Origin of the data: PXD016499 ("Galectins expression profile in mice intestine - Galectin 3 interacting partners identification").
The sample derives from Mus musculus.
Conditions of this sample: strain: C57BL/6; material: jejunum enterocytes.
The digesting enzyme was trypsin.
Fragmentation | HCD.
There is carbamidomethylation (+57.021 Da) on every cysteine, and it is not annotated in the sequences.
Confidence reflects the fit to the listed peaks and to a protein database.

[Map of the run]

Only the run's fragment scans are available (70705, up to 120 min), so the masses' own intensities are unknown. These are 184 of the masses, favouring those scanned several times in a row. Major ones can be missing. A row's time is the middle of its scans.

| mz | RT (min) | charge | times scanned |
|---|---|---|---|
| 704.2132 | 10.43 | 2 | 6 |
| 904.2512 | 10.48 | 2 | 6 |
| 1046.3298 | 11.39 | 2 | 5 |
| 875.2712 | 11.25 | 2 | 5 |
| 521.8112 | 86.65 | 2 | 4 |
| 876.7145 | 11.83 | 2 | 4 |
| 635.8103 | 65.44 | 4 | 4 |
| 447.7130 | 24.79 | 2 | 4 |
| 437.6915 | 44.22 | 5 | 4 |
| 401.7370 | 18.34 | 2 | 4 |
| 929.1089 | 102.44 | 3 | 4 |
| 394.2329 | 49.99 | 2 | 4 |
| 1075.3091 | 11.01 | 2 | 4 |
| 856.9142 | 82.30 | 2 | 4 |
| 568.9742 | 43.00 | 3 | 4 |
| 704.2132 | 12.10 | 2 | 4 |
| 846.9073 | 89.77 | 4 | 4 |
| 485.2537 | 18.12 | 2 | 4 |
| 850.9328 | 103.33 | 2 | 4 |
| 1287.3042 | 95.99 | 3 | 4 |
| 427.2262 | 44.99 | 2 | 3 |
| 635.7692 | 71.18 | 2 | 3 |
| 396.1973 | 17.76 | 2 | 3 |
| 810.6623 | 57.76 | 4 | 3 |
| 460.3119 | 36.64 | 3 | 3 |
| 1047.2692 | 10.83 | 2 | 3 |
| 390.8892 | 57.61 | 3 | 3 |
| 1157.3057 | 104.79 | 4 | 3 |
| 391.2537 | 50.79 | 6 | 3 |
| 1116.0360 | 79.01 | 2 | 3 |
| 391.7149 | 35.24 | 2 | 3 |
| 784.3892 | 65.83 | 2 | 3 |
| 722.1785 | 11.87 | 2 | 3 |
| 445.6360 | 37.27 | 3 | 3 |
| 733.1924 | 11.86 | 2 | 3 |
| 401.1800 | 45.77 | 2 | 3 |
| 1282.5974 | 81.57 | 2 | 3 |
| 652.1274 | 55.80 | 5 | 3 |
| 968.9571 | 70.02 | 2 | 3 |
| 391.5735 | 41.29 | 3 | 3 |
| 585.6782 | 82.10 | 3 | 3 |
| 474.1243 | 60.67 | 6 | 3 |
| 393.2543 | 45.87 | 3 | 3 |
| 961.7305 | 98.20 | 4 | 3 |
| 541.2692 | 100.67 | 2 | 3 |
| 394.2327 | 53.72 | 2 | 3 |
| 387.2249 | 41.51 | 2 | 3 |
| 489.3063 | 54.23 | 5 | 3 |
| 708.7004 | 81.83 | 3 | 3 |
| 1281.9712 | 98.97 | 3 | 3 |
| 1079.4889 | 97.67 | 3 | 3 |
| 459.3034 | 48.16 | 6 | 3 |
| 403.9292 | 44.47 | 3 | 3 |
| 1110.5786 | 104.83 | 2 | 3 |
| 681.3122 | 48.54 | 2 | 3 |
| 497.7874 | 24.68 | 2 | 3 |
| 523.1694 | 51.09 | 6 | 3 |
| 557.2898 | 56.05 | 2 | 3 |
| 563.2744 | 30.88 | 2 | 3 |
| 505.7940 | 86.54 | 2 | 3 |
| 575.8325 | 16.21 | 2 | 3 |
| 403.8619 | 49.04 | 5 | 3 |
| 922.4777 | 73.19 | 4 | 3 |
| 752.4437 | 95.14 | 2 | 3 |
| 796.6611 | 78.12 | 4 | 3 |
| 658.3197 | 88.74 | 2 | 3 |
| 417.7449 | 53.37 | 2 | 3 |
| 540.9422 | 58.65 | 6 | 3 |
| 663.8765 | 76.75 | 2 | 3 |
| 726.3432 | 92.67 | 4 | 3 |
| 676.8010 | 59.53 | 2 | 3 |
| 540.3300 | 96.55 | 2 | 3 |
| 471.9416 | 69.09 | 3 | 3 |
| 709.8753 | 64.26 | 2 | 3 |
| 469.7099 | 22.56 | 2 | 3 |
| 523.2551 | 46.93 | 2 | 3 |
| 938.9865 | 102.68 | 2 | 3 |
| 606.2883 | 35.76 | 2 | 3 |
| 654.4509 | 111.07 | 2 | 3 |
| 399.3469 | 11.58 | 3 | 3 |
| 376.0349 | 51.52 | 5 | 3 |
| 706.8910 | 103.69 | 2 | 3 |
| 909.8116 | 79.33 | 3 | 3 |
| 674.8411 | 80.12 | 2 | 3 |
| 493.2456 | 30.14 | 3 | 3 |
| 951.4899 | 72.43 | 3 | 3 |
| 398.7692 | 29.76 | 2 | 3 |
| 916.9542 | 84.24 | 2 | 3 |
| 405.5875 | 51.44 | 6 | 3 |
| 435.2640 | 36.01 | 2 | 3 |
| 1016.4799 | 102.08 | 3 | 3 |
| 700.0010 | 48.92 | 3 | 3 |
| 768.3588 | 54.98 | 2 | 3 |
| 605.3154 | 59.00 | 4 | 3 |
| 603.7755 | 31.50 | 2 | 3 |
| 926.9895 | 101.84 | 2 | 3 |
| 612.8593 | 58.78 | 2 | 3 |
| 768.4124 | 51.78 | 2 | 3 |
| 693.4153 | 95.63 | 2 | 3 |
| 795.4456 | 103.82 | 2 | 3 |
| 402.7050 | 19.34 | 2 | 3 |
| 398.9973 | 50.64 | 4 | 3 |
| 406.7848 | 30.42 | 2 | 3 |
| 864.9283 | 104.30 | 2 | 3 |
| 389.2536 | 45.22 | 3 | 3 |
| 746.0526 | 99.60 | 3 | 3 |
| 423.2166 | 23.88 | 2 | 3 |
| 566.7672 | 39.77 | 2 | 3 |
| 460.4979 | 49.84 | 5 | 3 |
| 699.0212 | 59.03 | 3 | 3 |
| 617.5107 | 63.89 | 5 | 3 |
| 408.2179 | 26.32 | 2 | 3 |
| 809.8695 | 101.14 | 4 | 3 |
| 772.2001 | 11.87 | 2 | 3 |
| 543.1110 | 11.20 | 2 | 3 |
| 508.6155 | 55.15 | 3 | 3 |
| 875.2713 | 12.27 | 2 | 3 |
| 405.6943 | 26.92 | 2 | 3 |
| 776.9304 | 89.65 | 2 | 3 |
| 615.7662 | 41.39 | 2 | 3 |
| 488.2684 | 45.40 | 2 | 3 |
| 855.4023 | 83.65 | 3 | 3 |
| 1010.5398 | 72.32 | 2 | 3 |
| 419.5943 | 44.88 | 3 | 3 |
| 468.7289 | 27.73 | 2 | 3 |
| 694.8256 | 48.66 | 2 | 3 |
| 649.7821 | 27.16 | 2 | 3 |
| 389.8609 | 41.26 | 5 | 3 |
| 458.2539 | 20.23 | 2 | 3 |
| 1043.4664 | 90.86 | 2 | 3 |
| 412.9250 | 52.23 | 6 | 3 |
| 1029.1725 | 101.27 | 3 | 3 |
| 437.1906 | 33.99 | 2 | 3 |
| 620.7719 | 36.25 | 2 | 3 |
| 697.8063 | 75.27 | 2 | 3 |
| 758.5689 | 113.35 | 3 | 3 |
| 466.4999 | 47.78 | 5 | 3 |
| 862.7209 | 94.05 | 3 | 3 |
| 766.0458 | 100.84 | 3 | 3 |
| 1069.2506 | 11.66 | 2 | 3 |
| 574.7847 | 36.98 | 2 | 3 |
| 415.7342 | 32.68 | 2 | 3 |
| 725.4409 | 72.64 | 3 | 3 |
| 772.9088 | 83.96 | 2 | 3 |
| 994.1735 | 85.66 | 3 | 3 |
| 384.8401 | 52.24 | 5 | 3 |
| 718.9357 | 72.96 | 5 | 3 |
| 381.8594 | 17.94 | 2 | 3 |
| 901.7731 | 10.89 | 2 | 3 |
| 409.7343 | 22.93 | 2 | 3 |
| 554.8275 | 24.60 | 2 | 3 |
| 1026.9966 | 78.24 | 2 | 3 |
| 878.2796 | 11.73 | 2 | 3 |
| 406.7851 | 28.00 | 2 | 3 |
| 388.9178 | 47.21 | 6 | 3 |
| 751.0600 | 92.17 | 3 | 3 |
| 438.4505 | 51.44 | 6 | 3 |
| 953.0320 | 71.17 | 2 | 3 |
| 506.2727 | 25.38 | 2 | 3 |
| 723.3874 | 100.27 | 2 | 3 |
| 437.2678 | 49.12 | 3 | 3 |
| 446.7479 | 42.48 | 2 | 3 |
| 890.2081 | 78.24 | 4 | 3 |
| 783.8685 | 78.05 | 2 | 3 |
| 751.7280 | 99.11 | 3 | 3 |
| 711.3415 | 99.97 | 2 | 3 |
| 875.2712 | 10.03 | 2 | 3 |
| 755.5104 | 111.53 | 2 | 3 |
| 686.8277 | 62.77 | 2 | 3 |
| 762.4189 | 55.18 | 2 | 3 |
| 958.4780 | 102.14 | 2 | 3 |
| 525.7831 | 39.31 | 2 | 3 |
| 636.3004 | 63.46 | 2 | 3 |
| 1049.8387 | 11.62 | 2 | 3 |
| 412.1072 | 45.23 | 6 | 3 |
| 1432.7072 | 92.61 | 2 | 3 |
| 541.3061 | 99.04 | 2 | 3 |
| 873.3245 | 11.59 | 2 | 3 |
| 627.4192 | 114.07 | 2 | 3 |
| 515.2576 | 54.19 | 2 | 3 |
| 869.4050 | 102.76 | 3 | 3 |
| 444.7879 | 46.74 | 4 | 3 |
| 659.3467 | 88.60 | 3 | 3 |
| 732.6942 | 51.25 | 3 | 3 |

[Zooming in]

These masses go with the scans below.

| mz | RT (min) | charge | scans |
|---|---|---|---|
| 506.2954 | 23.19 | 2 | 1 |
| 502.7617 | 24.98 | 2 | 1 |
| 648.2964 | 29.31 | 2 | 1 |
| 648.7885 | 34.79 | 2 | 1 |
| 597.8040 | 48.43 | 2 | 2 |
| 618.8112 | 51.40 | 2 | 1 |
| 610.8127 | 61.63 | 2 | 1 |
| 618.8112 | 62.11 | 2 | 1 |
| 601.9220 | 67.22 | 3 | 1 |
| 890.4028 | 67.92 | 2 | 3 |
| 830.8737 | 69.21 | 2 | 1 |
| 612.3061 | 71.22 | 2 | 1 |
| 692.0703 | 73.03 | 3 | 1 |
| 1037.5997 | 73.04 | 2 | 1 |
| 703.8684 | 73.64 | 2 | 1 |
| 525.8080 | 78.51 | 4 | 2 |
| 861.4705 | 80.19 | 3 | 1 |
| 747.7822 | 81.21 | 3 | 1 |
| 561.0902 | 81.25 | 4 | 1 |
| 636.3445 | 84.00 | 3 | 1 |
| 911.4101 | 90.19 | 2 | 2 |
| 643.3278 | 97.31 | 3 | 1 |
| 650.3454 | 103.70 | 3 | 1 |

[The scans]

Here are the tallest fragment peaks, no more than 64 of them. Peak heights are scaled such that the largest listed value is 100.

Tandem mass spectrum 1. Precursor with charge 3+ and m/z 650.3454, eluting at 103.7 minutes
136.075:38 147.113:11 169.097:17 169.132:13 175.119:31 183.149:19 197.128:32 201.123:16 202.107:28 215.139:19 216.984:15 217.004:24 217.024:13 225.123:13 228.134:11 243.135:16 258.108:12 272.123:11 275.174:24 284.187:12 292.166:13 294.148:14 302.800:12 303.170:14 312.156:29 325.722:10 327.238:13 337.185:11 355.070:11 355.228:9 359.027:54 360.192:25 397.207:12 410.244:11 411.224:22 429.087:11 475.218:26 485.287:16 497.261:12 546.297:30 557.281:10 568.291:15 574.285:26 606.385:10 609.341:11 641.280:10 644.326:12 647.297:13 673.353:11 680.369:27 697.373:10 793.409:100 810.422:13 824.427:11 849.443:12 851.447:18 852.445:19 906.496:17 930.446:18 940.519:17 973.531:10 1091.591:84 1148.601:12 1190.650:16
First choice: (ac)-LFGDVVQELLPEYKEK, highly likely, 90%
Annotated peaks:
  793.409 y6
  136.075 immonium Y
  475.218 b4
  574.285 b5
  360.192 b3
  275.174 a2
  930.446 b8
  906.496 y7
  303.170 b2
  397.207 y6^2
  673.353 b6
  272.123 internal GDV
  147.113 y1

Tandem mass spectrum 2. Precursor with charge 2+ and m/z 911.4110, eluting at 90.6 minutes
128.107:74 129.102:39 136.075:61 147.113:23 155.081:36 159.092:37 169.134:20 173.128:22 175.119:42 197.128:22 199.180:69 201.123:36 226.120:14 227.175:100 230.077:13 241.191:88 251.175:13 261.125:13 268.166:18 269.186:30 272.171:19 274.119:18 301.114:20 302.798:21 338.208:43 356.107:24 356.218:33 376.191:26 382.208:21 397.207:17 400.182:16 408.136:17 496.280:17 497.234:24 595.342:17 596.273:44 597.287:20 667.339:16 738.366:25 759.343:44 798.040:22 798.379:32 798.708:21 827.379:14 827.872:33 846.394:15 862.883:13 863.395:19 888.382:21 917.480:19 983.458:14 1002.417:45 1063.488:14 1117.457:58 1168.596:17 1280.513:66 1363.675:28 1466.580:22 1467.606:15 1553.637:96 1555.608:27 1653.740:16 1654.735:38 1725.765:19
First choice: (ac)-LISWYDNEYGYSNR, more likely than not, 75% / none of these, less likely, 25%
Annotated peaks:
  1553.637 y12
  241.191 a2
  128.107 a1
  1280.513 y10
  136.075 immonium Y
  1117.457 y9
  1002.417 y8
  596.273 y5
  759.343 y6
  338.208 b3-H2O
  175.119 y1
  159.092 immonium W
  201.123 internal IS
  356.218 b3
  269.186 b2
  376.191 y3
  1466.580 y11
  173.128 internal IS-CO
  888.382 y7
  274.119 internal SW
  1063.488 b8
  230.077 internal DN
  251.175 b2-H2O

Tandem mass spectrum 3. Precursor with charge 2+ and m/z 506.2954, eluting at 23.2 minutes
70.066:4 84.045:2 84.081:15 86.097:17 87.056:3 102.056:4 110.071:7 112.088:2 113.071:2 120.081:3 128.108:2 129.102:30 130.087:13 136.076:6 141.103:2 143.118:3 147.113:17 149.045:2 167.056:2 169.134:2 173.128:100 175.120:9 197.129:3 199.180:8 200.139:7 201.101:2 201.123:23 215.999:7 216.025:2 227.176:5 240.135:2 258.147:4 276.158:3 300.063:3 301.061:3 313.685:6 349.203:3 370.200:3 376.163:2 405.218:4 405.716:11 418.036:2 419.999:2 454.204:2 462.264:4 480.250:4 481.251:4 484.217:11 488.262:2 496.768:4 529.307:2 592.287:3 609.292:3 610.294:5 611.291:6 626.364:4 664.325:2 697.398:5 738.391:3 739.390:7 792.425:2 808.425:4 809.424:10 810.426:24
First choice: unassigned

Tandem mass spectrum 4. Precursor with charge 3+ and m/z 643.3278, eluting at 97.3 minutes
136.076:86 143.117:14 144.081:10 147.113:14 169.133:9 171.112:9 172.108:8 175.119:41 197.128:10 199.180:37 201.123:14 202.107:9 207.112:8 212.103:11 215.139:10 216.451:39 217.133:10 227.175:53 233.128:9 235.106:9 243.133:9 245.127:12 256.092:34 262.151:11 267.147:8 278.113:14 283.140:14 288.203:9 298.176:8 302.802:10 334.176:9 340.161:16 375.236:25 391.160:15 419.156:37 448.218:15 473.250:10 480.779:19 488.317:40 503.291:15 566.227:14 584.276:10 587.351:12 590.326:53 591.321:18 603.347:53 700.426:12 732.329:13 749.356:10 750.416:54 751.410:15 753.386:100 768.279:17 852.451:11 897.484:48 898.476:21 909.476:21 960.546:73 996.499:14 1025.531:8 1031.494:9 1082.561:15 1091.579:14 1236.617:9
First choice: VAYNPFGPGQFFDLSIR, almost certain, 99%
Annotated peaks:
  136.076 immonium Y
  750.416 y6
  603.347 y5
  897.484 y7
  175.119 y1
  488.317 y4
  375.236 y3
  340.161 internal GPGQ
  1082.561 y9
  448.218 b4
  143.117 a2
  283.140 internal PGQ
  732.329 b7-NH3
  212.103 internal GPG
  749.356 b7
  1236.617 y11
  171.112 b2
  288.203 y2
  334.176 b3
  1031.494 b10
  1025.531 y8

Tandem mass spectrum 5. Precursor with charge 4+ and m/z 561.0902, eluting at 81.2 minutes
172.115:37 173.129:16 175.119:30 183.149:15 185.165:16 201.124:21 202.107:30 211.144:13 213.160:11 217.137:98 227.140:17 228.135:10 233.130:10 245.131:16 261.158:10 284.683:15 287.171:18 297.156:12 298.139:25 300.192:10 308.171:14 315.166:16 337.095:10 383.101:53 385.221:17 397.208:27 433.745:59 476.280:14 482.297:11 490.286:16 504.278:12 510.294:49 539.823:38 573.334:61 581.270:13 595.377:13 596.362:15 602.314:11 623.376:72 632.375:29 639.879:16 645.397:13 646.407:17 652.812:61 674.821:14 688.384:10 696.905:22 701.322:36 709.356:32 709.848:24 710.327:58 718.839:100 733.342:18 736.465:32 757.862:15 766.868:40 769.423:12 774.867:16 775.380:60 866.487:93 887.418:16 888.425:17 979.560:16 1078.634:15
First choice: IPAEVLILNSIVLPHKELSR, almost certain, 99%
Annotated peaks:
  866.487 y7
  623.376 b6
  433.745 y7^2
  510.294 b5
  539.823 y9^2
  736.465 b7
  175.119 y1
  632.375 y5
  397.208 internal PAEV
  298.139 internal PAE
  696.905 y12^2
  385.221 y6^2
  979.560 y8
  315.166 internal LNS
  639.879 y11^2
  490.286 y8^2
  1078.634 y9
  596.362 y10^2
  183.149 a2
  308.171 y5-NH3^2
  211.144 b2
  297.156 internal LNS-H2O
  504.278 y4
  769.423 y6
  482.297 a5
  688.384 y12-NH3^2
  300.192 internal SIV

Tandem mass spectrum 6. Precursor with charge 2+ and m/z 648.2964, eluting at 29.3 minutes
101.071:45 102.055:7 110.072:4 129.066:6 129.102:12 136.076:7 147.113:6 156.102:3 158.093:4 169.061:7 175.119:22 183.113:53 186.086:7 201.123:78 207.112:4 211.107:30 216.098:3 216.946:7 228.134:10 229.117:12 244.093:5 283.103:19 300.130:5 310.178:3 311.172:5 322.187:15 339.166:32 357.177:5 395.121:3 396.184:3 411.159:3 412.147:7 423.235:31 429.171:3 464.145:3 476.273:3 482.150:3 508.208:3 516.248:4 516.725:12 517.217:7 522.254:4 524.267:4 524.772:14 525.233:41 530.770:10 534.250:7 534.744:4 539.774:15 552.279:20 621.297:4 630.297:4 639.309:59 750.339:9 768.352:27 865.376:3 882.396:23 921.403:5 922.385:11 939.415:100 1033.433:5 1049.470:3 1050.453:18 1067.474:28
First choice: EVQGNESETFR, almost certain, 99%
Annotated peaks:
  939.415 y8
  201.123 a2
  639.309 y5
  101.071 immonium Q
  525.233 y9-H2O^2
  339.166 b3-H2O
  423.235 y3
  211.107 b2-H2O
  1067.474 y9
  768.352 y6
  882.396 y7
  175.119 y1
  552.279 y4
  1050.453 y9-NH3
  322.187 y2
  229.117 b2
  922.385 y8-NH3
  228.134 internal VQ
  750.339 y6-H2O
  186.086 internal QG
  102.055 a1
  244.093 internal NE
  300.130 internal QGN
  357.177 b3
  921.403 y8-H2O
  158.093 y1-NH3
  621.297 y5-H2O
  396.184 b4-H2O
  865.376 y7-NH3
  1049.470 y9-H2O
  216.098 internal NE-CO
  429.171 internal QGNE

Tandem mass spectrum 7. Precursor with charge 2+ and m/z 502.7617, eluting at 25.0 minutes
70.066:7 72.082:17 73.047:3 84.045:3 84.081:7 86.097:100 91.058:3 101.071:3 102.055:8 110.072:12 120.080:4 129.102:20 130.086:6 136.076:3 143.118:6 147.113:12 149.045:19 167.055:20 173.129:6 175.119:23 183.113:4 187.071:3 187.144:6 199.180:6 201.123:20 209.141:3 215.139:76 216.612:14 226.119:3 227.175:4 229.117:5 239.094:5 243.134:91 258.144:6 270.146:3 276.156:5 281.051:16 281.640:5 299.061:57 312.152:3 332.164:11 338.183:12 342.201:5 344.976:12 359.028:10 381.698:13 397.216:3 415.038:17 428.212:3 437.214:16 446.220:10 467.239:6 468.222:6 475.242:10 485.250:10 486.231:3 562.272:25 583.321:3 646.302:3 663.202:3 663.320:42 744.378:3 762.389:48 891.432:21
First choice: IEVTSHYR, almost certain, 99%
Annotated peaks:
  86.097 immonium L/I
  243.134 b2
  215.139 a2
  762.389 y6
  663.320 y5
  562.272 y4
  175.119 y1
  891.432 y7
  201.123 internal VT
  72.082 immonium V
  437.214 y7-H2O^2
  381.698 y6^2
  110.072 immonium H
  338.183 y2
  332.164 y5^2
  475.242 y3
  446.220 y7^2
  102.055 immonium E
  173.129 internal VT-CO
  342.201 b3
  229.117 internal EV
  281.640 y4^2
  183.113 internal VT-H2O
  84.045 immonium E-H2O
  136.076 immonium Y
  744.378 y6-H2O

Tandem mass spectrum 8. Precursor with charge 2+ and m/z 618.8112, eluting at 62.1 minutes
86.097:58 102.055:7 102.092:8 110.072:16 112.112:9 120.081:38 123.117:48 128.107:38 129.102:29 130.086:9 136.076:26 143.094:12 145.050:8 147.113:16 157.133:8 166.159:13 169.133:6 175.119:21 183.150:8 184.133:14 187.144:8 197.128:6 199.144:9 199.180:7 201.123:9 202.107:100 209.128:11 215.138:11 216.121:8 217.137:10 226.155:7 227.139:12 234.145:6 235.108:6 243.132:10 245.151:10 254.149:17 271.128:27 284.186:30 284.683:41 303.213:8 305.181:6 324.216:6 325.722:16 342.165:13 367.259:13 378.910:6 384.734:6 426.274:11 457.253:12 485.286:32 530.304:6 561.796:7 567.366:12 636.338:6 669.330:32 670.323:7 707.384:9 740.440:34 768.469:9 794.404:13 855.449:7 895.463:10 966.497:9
First choice: (ac)-IDATSASMLASK, more likely than not, 70% / none of these, less likely, 30%
Annotated peaks:
  86.097 immonium L/I
  128.107 a1
  129.102 y1-H2O
  271.128 b2
  147.113 y1
  794.404 y8
  342.165 b3
  243.132 a2
  895.463 y9
  707.384 y7
  966.497 y10
  130.086 y1-NH3
  234.145 y2
  636.338 y6
  305.181 y3

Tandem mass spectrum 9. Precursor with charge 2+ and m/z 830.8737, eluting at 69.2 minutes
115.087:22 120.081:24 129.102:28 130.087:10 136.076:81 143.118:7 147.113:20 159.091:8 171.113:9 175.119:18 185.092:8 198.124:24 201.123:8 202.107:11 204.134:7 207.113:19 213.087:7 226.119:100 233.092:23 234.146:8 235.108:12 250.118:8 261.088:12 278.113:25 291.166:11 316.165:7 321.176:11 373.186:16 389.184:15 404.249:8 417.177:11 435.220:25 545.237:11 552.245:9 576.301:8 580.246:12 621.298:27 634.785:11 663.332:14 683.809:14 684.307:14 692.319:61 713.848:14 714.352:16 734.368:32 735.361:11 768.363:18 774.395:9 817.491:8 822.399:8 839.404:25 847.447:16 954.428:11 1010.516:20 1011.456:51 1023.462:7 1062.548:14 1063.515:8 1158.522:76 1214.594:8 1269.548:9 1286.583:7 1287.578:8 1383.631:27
First choice: YNPQFGDAFWNSSK, almost certain, 99%
Annotated peaks:
  226.119 internal PQ
  136.076 immonium Y
  1158.522 y10
  692.319 y12^2
  1011.456 y9
  129.102 y1-H2O
  1383.631 y12
  621.298 y5
  839.404 y7
  278.113 b2
  435.220 y4
  120.081 immonium F
  198.124 internal PQ-CO
  147.113 y1
  768.363 y6
  373.186 internal PQF
  684.307 y12-NH3^2 M+1
  683.809 y12-NH3^2
  261.088 b2-NH3
  321.176 y3
  954.428 y8
  545.237 internal PQFGD
  634.785 y11-H2O^2
  130.087 y1-NH3
  1269.548 y11-NH3
  159.091 immonium W
  250.118 a2
  234.146 y2
  1287.578 y11 M+1
  1286.583 y11

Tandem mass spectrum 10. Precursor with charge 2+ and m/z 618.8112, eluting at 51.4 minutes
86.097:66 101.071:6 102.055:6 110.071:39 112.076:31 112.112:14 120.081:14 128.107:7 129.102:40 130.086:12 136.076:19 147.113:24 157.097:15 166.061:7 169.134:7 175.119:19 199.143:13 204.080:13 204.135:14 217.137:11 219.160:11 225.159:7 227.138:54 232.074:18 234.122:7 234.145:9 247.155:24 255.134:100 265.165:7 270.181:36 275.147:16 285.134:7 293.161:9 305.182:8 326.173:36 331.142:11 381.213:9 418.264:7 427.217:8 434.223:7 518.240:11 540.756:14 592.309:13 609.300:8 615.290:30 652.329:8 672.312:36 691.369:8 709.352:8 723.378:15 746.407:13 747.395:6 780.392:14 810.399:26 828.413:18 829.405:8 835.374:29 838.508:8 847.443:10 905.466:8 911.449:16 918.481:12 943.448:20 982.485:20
First choice: (+26)-IDATSASM(ox)LASK, highly likely, 90%
Annotated peaks:
  255.134 b2
  86.097 immonium L/I
  227.138 a2
  129.102 y1-H2O
  672.312 b7
  326.173 b3
  810.399 y8
  147.113 y1
  982.485 y10
  911.449 y9
  723.378 y7
  540.756 y11-NH3^2
  112.112 a1
  746.407 y8-CH4SO
  130.086 y1-NH3
  918.481 y10-CH4SO
  234.145 y2
  652.329 y6
  427.217 b4
  305.182 y3
  418.264 y4

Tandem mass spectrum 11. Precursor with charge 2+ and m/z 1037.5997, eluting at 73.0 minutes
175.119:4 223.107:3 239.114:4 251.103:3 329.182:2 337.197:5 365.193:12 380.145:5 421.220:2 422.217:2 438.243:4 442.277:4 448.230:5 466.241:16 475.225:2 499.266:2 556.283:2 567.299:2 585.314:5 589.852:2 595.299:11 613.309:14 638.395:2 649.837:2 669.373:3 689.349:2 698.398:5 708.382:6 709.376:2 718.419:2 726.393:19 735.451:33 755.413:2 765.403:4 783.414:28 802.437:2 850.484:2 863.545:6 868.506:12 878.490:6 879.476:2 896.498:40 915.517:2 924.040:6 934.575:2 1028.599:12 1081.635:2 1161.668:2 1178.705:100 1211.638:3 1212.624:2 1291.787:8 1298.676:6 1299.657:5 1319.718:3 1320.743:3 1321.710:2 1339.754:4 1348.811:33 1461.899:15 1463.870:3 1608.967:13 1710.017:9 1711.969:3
First choice: AGVHTFLGIPFAKPPVGPLR, almost certain, 99%
Annotated peaks:
  1178.705 y11
  896.498 b9
  1348.811 y13
  735.451 y7
  783.414 b8
  726.393 b7
  466.241 b5
  1461.899 y14
  613.309 b6
  1608.967 y15
  365.193 b4
  868.506 a9
  1028.599 precursor-H2O^2
  595.299 b6-H2O
  1710.017 y16
  1291.787 y12
  708.382 b7-H2O
  924.040 y17^2
  878.490 b9-H2O
  863.545 y8
  585.314 a6
  698.398 a7
  337.197 a4
  448.230 b5-H2O
  175.119 y1
  442.277 y4
  765.403 b8-H2O
  1339.754 b13
  438.243 a5
  239.114 internal HT
  638.395 y6
  718.419 y7-NH3
  1161.668 y11-NH3
  915.517 y17-NH3^2
  499.266 internal HTFL
  934.575 y9
  589.852 y11^2

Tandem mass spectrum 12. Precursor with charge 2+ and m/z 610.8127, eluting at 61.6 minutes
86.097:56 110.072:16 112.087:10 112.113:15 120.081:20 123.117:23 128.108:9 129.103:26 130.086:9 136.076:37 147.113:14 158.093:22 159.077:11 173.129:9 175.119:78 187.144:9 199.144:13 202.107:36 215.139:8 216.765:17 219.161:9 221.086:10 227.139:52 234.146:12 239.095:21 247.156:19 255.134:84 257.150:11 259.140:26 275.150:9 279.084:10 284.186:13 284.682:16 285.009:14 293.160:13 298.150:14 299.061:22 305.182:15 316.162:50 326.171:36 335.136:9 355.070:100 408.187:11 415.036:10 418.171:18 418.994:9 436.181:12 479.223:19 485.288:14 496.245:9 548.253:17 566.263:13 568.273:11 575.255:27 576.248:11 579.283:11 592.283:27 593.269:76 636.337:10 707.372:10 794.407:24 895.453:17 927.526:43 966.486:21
Relative to scan 10, this peptide measures about 16.00 Da lighter. The peaks in common include that scan's b2, b3, y1, y2 and y3. Shifted by that mass: that scan's y6 to 636.337, y7 to 707.372, y8 to 794.407, y9 to 895.453, y10 to 966.486.
First choice: (+26)-IDATSASMLASK, highly likely, 85% / none of these, less likely, 15%
Annotated peaks:
  255.134 b2
  86.097 immonium L/I
  227.139 a2
  326.171 b3
  129.103 y1-H2O
  794.407 y8
  966.486 y10
  895.453 y9
  112.113 a1
  305.182 y3
  147.113 y1
  234.146 y2
  707.372 y7
  636.337 y6
  130.086 y1-NH3
  496.245 b5-H2O

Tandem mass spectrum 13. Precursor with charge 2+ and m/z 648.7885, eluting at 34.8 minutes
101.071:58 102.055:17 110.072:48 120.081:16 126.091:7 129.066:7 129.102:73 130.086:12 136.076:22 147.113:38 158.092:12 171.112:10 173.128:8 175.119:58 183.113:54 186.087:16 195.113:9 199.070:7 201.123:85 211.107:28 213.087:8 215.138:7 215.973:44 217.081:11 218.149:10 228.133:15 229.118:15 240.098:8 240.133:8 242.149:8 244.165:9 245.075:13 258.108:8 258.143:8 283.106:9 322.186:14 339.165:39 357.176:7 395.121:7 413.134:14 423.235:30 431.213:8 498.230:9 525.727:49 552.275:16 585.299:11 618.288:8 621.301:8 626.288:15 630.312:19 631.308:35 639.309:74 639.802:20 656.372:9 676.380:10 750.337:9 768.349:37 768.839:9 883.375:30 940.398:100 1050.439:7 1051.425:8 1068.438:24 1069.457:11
Compared with scan 6, the neutral mass is about 0.98 Da heavier. The peaks in common include that scan's b2, b3, y1, y2, y3, y4, y5 and y6. Shifted by that mass: that scan's y7 to 883.375, y8 to 940.398.
First choice: EVQGN(deam)ESETFR, almost certain, 99%
Annotated peaks:
  940.398 y8
  201.123 a2
  639.309 y5
  175.119 y1
  101.071 immonium Q
  525.727 y9-H2O^2
  339.165 b3-H2O
  768.349 y6
  883.375 y7
  423.235 y3
  211.107 b2-H2O
  102.055 a1
  186.087 internal QG
  120.081 immonium F
  552.275 y4
  228.133 internal VQ
  229.118 b2
  322.186 y2
  245.075 internal N(deam)E
  158.092 y1-NH3
  217.081 internal ES
  750.337 y6-H2O
  621.301 y5-H2O
  1051.425 y9-NH3
  199.070 internal ES-H2O
  357.176 b3
  1050.439 y9-H2O

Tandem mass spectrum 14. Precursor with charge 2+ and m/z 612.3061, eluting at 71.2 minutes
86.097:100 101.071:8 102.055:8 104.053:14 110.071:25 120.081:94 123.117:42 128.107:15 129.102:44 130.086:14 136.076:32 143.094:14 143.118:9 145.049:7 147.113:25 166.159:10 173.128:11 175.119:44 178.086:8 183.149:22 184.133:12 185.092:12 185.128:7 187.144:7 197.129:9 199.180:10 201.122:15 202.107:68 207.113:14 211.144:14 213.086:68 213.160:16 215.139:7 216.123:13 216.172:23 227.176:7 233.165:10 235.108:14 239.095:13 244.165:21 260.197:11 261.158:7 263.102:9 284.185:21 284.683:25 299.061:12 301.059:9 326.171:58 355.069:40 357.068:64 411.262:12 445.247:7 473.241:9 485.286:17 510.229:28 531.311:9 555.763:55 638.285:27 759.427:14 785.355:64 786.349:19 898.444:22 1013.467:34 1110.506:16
First choice: LPDIFQGYDR, almost certain, 99%
Annotated peaks:
  86.097 immonium L/I
  120.081 immonium F
  213.086 internal PD
  785.355 y6
  326.171 b3
  555.763 y9^2
  175.119 y1
  1013.467 y8
  136.076 immonium Y
  510.229 y4
  638.285 y5
  898.444 y7
  183.149 a2
  211.144 b2
  185.092 internal PD-CO
  233.165 internal IF-CO
  473.241 internal PDIF
  101.071 immonium Q
  261.158 internal IF

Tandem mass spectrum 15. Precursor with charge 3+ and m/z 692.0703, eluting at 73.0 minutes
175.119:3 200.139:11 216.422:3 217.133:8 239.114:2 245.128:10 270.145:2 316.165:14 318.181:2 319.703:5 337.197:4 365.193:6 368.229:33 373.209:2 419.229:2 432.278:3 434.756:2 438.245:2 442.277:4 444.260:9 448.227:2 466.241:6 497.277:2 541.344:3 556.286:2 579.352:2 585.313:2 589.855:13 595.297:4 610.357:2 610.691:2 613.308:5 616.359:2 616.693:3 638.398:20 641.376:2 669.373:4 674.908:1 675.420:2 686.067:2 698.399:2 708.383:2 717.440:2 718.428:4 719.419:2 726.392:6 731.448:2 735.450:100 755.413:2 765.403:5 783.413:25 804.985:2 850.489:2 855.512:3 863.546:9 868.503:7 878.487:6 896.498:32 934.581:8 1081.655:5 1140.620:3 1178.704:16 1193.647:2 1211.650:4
The same neutral mass as scan 11, at another charge and at about the same time. Shared peaks include that scan's y1, y4, y6, y7, y8, y9, y11 and y11^2.
First choice: AGVHTFLGIPFAKPPVGPLR, almost certain, 99%
Annotated peaks:
  735.450 y7
  368.229 y7^2
  896.498 b9
  783.413 b8
  638.398 y6
  1178.704 y11
  316.165 internal PFA
  589.855 y11^2
  200.139 a3
  245.128 internal PF
  444.260 internal PFAK
  863.546 y8
  217.133 internal PF-CO
  934.581 y9
  868.503 a9
  466.241 b5
  878.487 b9-H2O
  365.193 b4
  726.392 b7
  319.703 y6^2
  1081.655 y10
  765.403 b8-H2O
  613.308 b6
  718.428 y7-NH3
  1211.650 b12
  337.197 a4
  442.277 y4
  595.297 b6-H2O
  175.119 y1
  1140.620 b11
  541.344 y5
  432.278 y8^2
  855.512 y16^2
  616.693 y17^3 M+1
  239.114 internal HT
  448.227 b5-H2O
  708.383 b7-H2O
  419.229 internal TFLG
  585.313 a6
  698.399 a7
  318.181 internal FLG
  616.359 y17^3
  804.985 y15^2
  731.448 y14^2
  497.277 b10^2
  438.245 a5
  1193.647 b12-H2O
  686.067 precursor-H2O^3
  674.908 y13^2

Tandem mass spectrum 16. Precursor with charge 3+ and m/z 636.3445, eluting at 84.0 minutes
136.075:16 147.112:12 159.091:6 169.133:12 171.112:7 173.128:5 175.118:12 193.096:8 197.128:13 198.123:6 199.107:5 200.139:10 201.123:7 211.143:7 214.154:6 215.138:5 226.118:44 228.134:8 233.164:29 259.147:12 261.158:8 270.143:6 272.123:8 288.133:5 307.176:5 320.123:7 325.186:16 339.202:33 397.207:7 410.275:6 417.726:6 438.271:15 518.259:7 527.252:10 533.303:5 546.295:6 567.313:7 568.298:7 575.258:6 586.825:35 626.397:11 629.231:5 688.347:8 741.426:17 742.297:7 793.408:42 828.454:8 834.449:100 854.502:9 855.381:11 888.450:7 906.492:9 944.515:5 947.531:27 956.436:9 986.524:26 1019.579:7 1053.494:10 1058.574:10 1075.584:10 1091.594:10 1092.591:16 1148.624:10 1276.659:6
Relative to scan 1, this peptide measures about 42.00 Da lighter. Shared peaks include that scan's y1, y6, y6^2 and y7. Moved by the same mass: that scan's b8 to 888.450.
First choice: LFGDVVQELLPEYKEK, almost certain, 99%
Annotated peaks:
  793.408 y6
  233.164 a2
  136.075 immonium Y
  147.112 y1
  1148.624 y9
  906.492 y7
  261.158 b2
  397.207 y6^2
  888.450 b8
  567.313 y4
  1019.579 y8
  1276.659 y10

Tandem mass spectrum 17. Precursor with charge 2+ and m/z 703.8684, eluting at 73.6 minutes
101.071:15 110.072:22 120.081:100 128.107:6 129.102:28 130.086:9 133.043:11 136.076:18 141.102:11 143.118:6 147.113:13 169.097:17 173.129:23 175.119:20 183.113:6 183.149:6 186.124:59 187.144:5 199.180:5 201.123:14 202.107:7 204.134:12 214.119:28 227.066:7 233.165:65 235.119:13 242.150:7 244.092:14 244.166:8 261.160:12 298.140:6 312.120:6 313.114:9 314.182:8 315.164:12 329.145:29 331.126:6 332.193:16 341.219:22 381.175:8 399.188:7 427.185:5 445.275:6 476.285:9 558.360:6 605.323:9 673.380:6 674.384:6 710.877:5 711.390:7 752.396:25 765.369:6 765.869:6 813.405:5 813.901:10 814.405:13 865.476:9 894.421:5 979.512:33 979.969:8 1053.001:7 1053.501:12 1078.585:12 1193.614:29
First choice: NVDVNLFESTIR, almost certain, 99%
Annotated peaks:
  120.081 immonium F
  186.124 a2
  979.512 y8
  329.145 b3
  1193.614 y10
  214.119 b2
  752.396 y6
  175.119 y1
  1078.585 y9
  605.323 y5
  865.476 y7
  476.285 y4
  312.120 b3-NH3

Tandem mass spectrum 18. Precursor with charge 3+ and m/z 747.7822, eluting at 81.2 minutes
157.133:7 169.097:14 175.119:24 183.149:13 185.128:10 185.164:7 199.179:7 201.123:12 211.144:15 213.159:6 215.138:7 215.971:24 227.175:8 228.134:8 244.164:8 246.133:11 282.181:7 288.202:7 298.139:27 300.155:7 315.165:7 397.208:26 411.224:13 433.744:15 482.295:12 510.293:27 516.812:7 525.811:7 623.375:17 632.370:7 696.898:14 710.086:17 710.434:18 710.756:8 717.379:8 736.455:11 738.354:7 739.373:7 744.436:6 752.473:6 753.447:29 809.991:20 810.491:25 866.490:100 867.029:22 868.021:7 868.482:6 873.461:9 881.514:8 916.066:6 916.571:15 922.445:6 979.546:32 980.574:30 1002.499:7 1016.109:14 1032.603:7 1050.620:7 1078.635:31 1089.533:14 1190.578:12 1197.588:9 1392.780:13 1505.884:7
The same neutral mass as scan 5, in a different charge state and at about the same time. The peaks in common include that scan's b6, b7, y1, y5, y7, y7^2, y9 and y12^2.
First choice: IPAEVLILNSIVLPHKELSR, almost certain, 98%
Annotated peaks:
  866.490 y7
  1078.635 y9
  980.574 y17^2
  753.447 y13^2
  298.139 internal PAE
  510.293 b5
  397.208 internal PAEV
  810.491 y14^2 M+1
  175.119 y1
  809.991 y14^2
  623.375 b6
  710.086 y19^3
  433.744 y7^2
  211.144 b2
  1016.109 y18^2
  696.898 y12^2
  169.097 internal PA
  411.224 b4
  1392.780 y12
  183.149 a2
  482.295 a5
  201.123 internal SI
  736.455 b7
  228.134 internal LN
  227.175 internal LI
  300.155 internal AEV
  185.164 internal VL-CO
  282.181 b3
  632.370 y5
  199.179 internal LI-CO
  1050.620 b10
  1032.603 b10-H2O
  315.165 internal LNS
  1505.884 y13
  213.159 internal VL
  916.066 y16^2
  744.436 y13-H2O^2

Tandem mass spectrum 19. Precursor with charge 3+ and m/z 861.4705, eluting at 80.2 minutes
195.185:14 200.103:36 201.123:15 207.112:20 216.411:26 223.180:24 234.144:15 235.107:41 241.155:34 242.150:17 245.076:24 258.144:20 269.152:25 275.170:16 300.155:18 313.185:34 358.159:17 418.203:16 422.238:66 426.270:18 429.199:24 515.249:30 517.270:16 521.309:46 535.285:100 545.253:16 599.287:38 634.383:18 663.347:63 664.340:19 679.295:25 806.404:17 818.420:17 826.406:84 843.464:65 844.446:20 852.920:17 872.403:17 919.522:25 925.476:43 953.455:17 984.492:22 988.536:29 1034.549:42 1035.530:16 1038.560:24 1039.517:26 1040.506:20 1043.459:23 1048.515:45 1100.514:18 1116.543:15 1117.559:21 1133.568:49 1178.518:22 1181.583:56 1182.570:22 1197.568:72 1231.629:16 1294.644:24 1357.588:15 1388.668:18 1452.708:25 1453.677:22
First choice: AQILVGVNKDEGTAFLVYGAPGFSK picked at isotope +1, highly likely, 85% / none of these, less likely, 15%
Annotated peaks:
  535.285 y5
  826.406 y8
  663.347 y7
  925.476 y9
  200.103 b2
  313.185 b3
  988.536 b19^2
  1038.560 y10
  426.270 b4
  517.270 y5-H2O
  234.144 y2

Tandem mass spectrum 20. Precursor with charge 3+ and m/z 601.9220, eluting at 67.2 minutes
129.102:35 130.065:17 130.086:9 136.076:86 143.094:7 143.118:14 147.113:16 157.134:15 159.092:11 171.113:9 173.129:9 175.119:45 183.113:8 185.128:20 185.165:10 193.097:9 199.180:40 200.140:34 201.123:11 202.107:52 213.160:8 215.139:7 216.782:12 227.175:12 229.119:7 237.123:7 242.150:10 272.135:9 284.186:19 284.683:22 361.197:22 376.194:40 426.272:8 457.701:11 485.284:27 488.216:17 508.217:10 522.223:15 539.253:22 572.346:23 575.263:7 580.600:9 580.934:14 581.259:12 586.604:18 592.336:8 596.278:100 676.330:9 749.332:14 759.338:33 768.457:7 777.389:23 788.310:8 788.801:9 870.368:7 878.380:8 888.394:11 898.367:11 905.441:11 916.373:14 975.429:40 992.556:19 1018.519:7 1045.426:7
First choice: LISWYDNEYGYSNR with an aluminium ion in place of three protons (+23.958 Da) (unlocalised), highly likely, 90%
Annotated peaks:
  596.278 y5
  136.076 immonium Y
  175.119 y1
  199.180 a2
  376.194 y3
  759.338 y6
  539.253 y4
  522.223 y4-NH3
  916.373 b7
  227.175 b2
  898.367 b7-H2O
  888.394 y7
  159.092 immonium W
  272.135 y2-NH3
  870.368 y7-H2O
  1045.426 b8

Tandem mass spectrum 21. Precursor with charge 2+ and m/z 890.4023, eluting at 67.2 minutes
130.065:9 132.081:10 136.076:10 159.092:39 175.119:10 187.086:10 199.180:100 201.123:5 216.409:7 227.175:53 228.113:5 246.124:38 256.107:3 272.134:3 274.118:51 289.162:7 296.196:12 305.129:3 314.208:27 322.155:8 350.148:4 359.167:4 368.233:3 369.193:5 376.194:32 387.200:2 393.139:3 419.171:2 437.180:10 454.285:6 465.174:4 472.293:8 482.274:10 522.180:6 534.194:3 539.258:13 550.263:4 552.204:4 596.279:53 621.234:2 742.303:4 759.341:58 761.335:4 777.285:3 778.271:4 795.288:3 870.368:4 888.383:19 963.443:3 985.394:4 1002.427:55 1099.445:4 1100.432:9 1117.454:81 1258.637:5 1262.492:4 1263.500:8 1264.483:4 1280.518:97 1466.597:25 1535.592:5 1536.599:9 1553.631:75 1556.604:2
Compared with scan 20, this peptide measures about 23.95 Da lighter. Recurring here: that scan's b2, y1, y3, y4, y5, y6 and y7.
First choice: LISWYDNEYGYSNR, almost certain, 99%
Annotated peaks:
  199.180 a2
  1280.518 y10
  1117.454 y9
  1553.631 y12
  759.341 y6
  1002.427 y8
  596.279 y5
  227.175 b2
  274.118 internal SW
  159.092 immonium W
  246.124 internal SW-CO
  376.194 y3
  314.208 b3
  1466.597 y11
  888.383 y7
  539.258 y4
  296.196 b3-H2O
  175.119 y1
  437.180 internal SWY
  482.274 b4-H2O
  136.076 immonium Y
  1536.599 y12-NH3
  1100.432 y9-NH3
  1263.500 y10-NH3
  322.155 internal WY-CO
  289.162 y2
  522.180 internal YDNE
  369.193 internal ISW-H2O
  201.123 internal IS
  870.368 y7-H2O
  359.167 y3-NH3
  465.174 internal WYD
  985.394 y8-NH3
  550.263 internal ISWY
  350.148 internal WY
  1099.445 y9-H2O
  393.139 internal YDN
  256.107 internal SW-H2O
  272.134 y2-NH3
  419.171 internal SWY-H2O
  387.200 internal ISW

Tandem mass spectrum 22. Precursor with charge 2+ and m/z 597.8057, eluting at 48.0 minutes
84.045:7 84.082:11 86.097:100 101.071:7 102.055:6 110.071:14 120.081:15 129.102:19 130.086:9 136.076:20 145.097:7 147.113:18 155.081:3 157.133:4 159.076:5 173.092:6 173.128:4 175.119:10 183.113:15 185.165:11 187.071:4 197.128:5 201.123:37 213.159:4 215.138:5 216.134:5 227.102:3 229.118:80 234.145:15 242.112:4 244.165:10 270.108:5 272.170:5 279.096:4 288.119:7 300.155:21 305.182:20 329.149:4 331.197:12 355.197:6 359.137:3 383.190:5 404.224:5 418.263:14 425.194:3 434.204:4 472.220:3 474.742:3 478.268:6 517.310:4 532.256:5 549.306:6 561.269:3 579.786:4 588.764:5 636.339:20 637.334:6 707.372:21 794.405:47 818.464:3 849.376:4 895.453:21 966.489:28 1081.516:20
Against scan 12, this peptide measures about 26.01 Da lighter. Recurring here: scan 12's y1, y2, y3, y6, y7, y8, y9 and y10. Moved by the same mass: scan 12's b2 to 229.118, b3 to 300.155.
First choice: IDATSASMLASK, almost certain, 99%
Annotated peaks:
  86.097 immonium L/I
  229.118 b2
  794.405 y8
  201.123 a2
  966.489 y10
  707.372 y7
  300.155 b3
  895.453 y9
  305.182 y3
  1081.516 y11
  636.339 y6
  129.102 y1-H2O
  147.113 y1
  234.145 y2
  418.263 y4
  84.082 immonium K-NH3
  130.086 y1-NH3
  145.097 internal AT-CO
  288.119 internal DAT
  549.306 y5
  173.092 internal AT
  383.190 b4-H2O
  270.108 internal DAT-H2O
  159.076 internal SA
  216.134 y2-H2O
  532.256 y11-H2O^2
  187.071 internal DA
  474.742 y10-H2O^2
  155.081 internal AT-H2O

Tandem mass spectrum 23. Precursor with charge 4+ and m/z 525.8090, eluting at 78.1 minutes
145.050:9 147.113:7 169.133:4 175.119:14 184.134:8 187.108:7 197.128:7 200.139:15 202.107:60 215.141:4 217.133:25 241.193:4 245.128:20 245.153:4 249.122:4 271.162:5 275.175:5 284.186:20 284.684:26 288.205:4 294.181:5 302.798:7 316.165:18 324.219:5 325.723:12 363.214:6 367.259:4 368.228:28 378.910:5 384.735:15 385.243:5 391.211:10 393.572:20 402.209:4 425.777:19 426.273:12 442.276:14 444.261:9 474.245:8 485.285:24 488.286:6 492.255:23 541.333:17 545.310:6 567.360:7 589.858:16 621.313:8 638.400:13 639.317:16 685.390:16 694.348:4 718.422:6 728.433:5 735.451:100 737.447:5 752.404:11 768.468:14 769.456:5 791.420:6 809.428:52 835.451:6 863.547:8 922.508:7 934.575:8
Compared with scan 15, this peptide measures about 26.02 Da heavier. Recurring here: that scan's y1, y4, y6, y7, y7^2, y8, y9 and y11^2. Moved by the same mass: scan 15's b4 to 391.211, b5 to 492.255, b6 to 639.317, b7 to 752.404, b8 to 809.428.
First choice: (+26)-AGVHTFLGIPFAKPPVGPLR, more likely than not, 75% / none of these, less likely, 25%
Annotated peaks:
  735.451 y7
  809.428 b8
  368.228 y7^2
  217.133 internal PF-CO
  492.255 b5
  245.128 internal PF
  393.572 y11^3
  316.165 internal PFA
  541.333 y10^2
  589.858 y11^2
  639.317 b6
  200.139 internal AK
  175.119 y1
  442.276 y4
  638.400 y6
  752.404 b7
  391.211 b4
  444.261 internal PFAK
  474.245 b5-H2O
  621.313 b6-H2O
  863.547 y8
  934.575 y9
  197.128 internal PV
  922.508 b9
  363.214 a4
  488.286 b14^3
  718.422 y7-NH3
  791.420 b8-H2O
  294.181 internal PPV
  288.205 y2
  169.133 internal PV-CO
  249.122 internal TF

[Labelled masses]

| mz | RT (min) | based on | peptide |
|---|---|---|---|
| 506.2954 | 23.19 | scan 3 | unknown |
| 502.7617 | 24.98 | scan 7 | IEVTSHYR |
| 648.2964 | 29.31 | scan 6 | EVQGNESETFR |
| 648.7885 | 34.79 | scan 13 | EVQGN(deam)ESETFR |
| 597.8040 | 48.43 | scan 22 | IDATSASMLASK |
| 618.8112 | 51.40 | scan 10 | (+26)-IDATSASM(ox)LASK |
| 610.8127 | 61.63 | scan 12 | (+26)-IDATSASMLASK |
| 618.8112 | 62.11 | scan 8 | (ac)-IDATSASMLASK (uncertain) |
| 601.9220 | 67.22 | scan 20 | LISWYDNEYGYSNR plus an aluminium ion in place of three protons (+23.958 Da), site not determined |
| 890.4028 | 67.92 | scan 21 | LISWYDNEYGYSNR |
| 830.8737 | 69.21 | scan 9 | YNPQFGDAFWNSSK |
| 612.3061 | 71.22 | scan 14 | LPDIFQGYDR |
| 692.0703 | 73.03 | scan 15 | AGVHTFLGIPFAKPPVGPLR |
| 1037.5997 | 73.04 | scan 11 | AGVHTFLGIPFAKPPVGPLR |
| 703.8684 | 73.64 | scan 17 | NVDVNLFESTIR |
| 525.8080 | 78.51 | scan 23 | (+26)-AGVHTFLGIPFAKPPVGPLR (uncertain) |
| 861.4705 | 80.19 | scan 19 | AQILVGVNKDEGTAFLVYGAPGFSK picked at isotope +1 |
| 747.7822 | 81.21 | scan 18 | IPAEVLILNSIVLPHKELSR |
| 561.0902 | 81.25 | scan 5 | IPAEVLILNSIVLPHKELSR |
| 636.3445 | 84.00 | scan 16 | LFGDVVQELLPEYKEK |
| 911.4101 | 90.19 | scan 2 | (ac)-LISWYDNEYGYSNR (uncertain) |
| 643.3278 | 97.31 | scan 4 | VAYNPFGPGQFFDLSIR |
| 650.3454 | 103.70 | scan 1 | (ac)-LFGDVVQELLPEYKEK |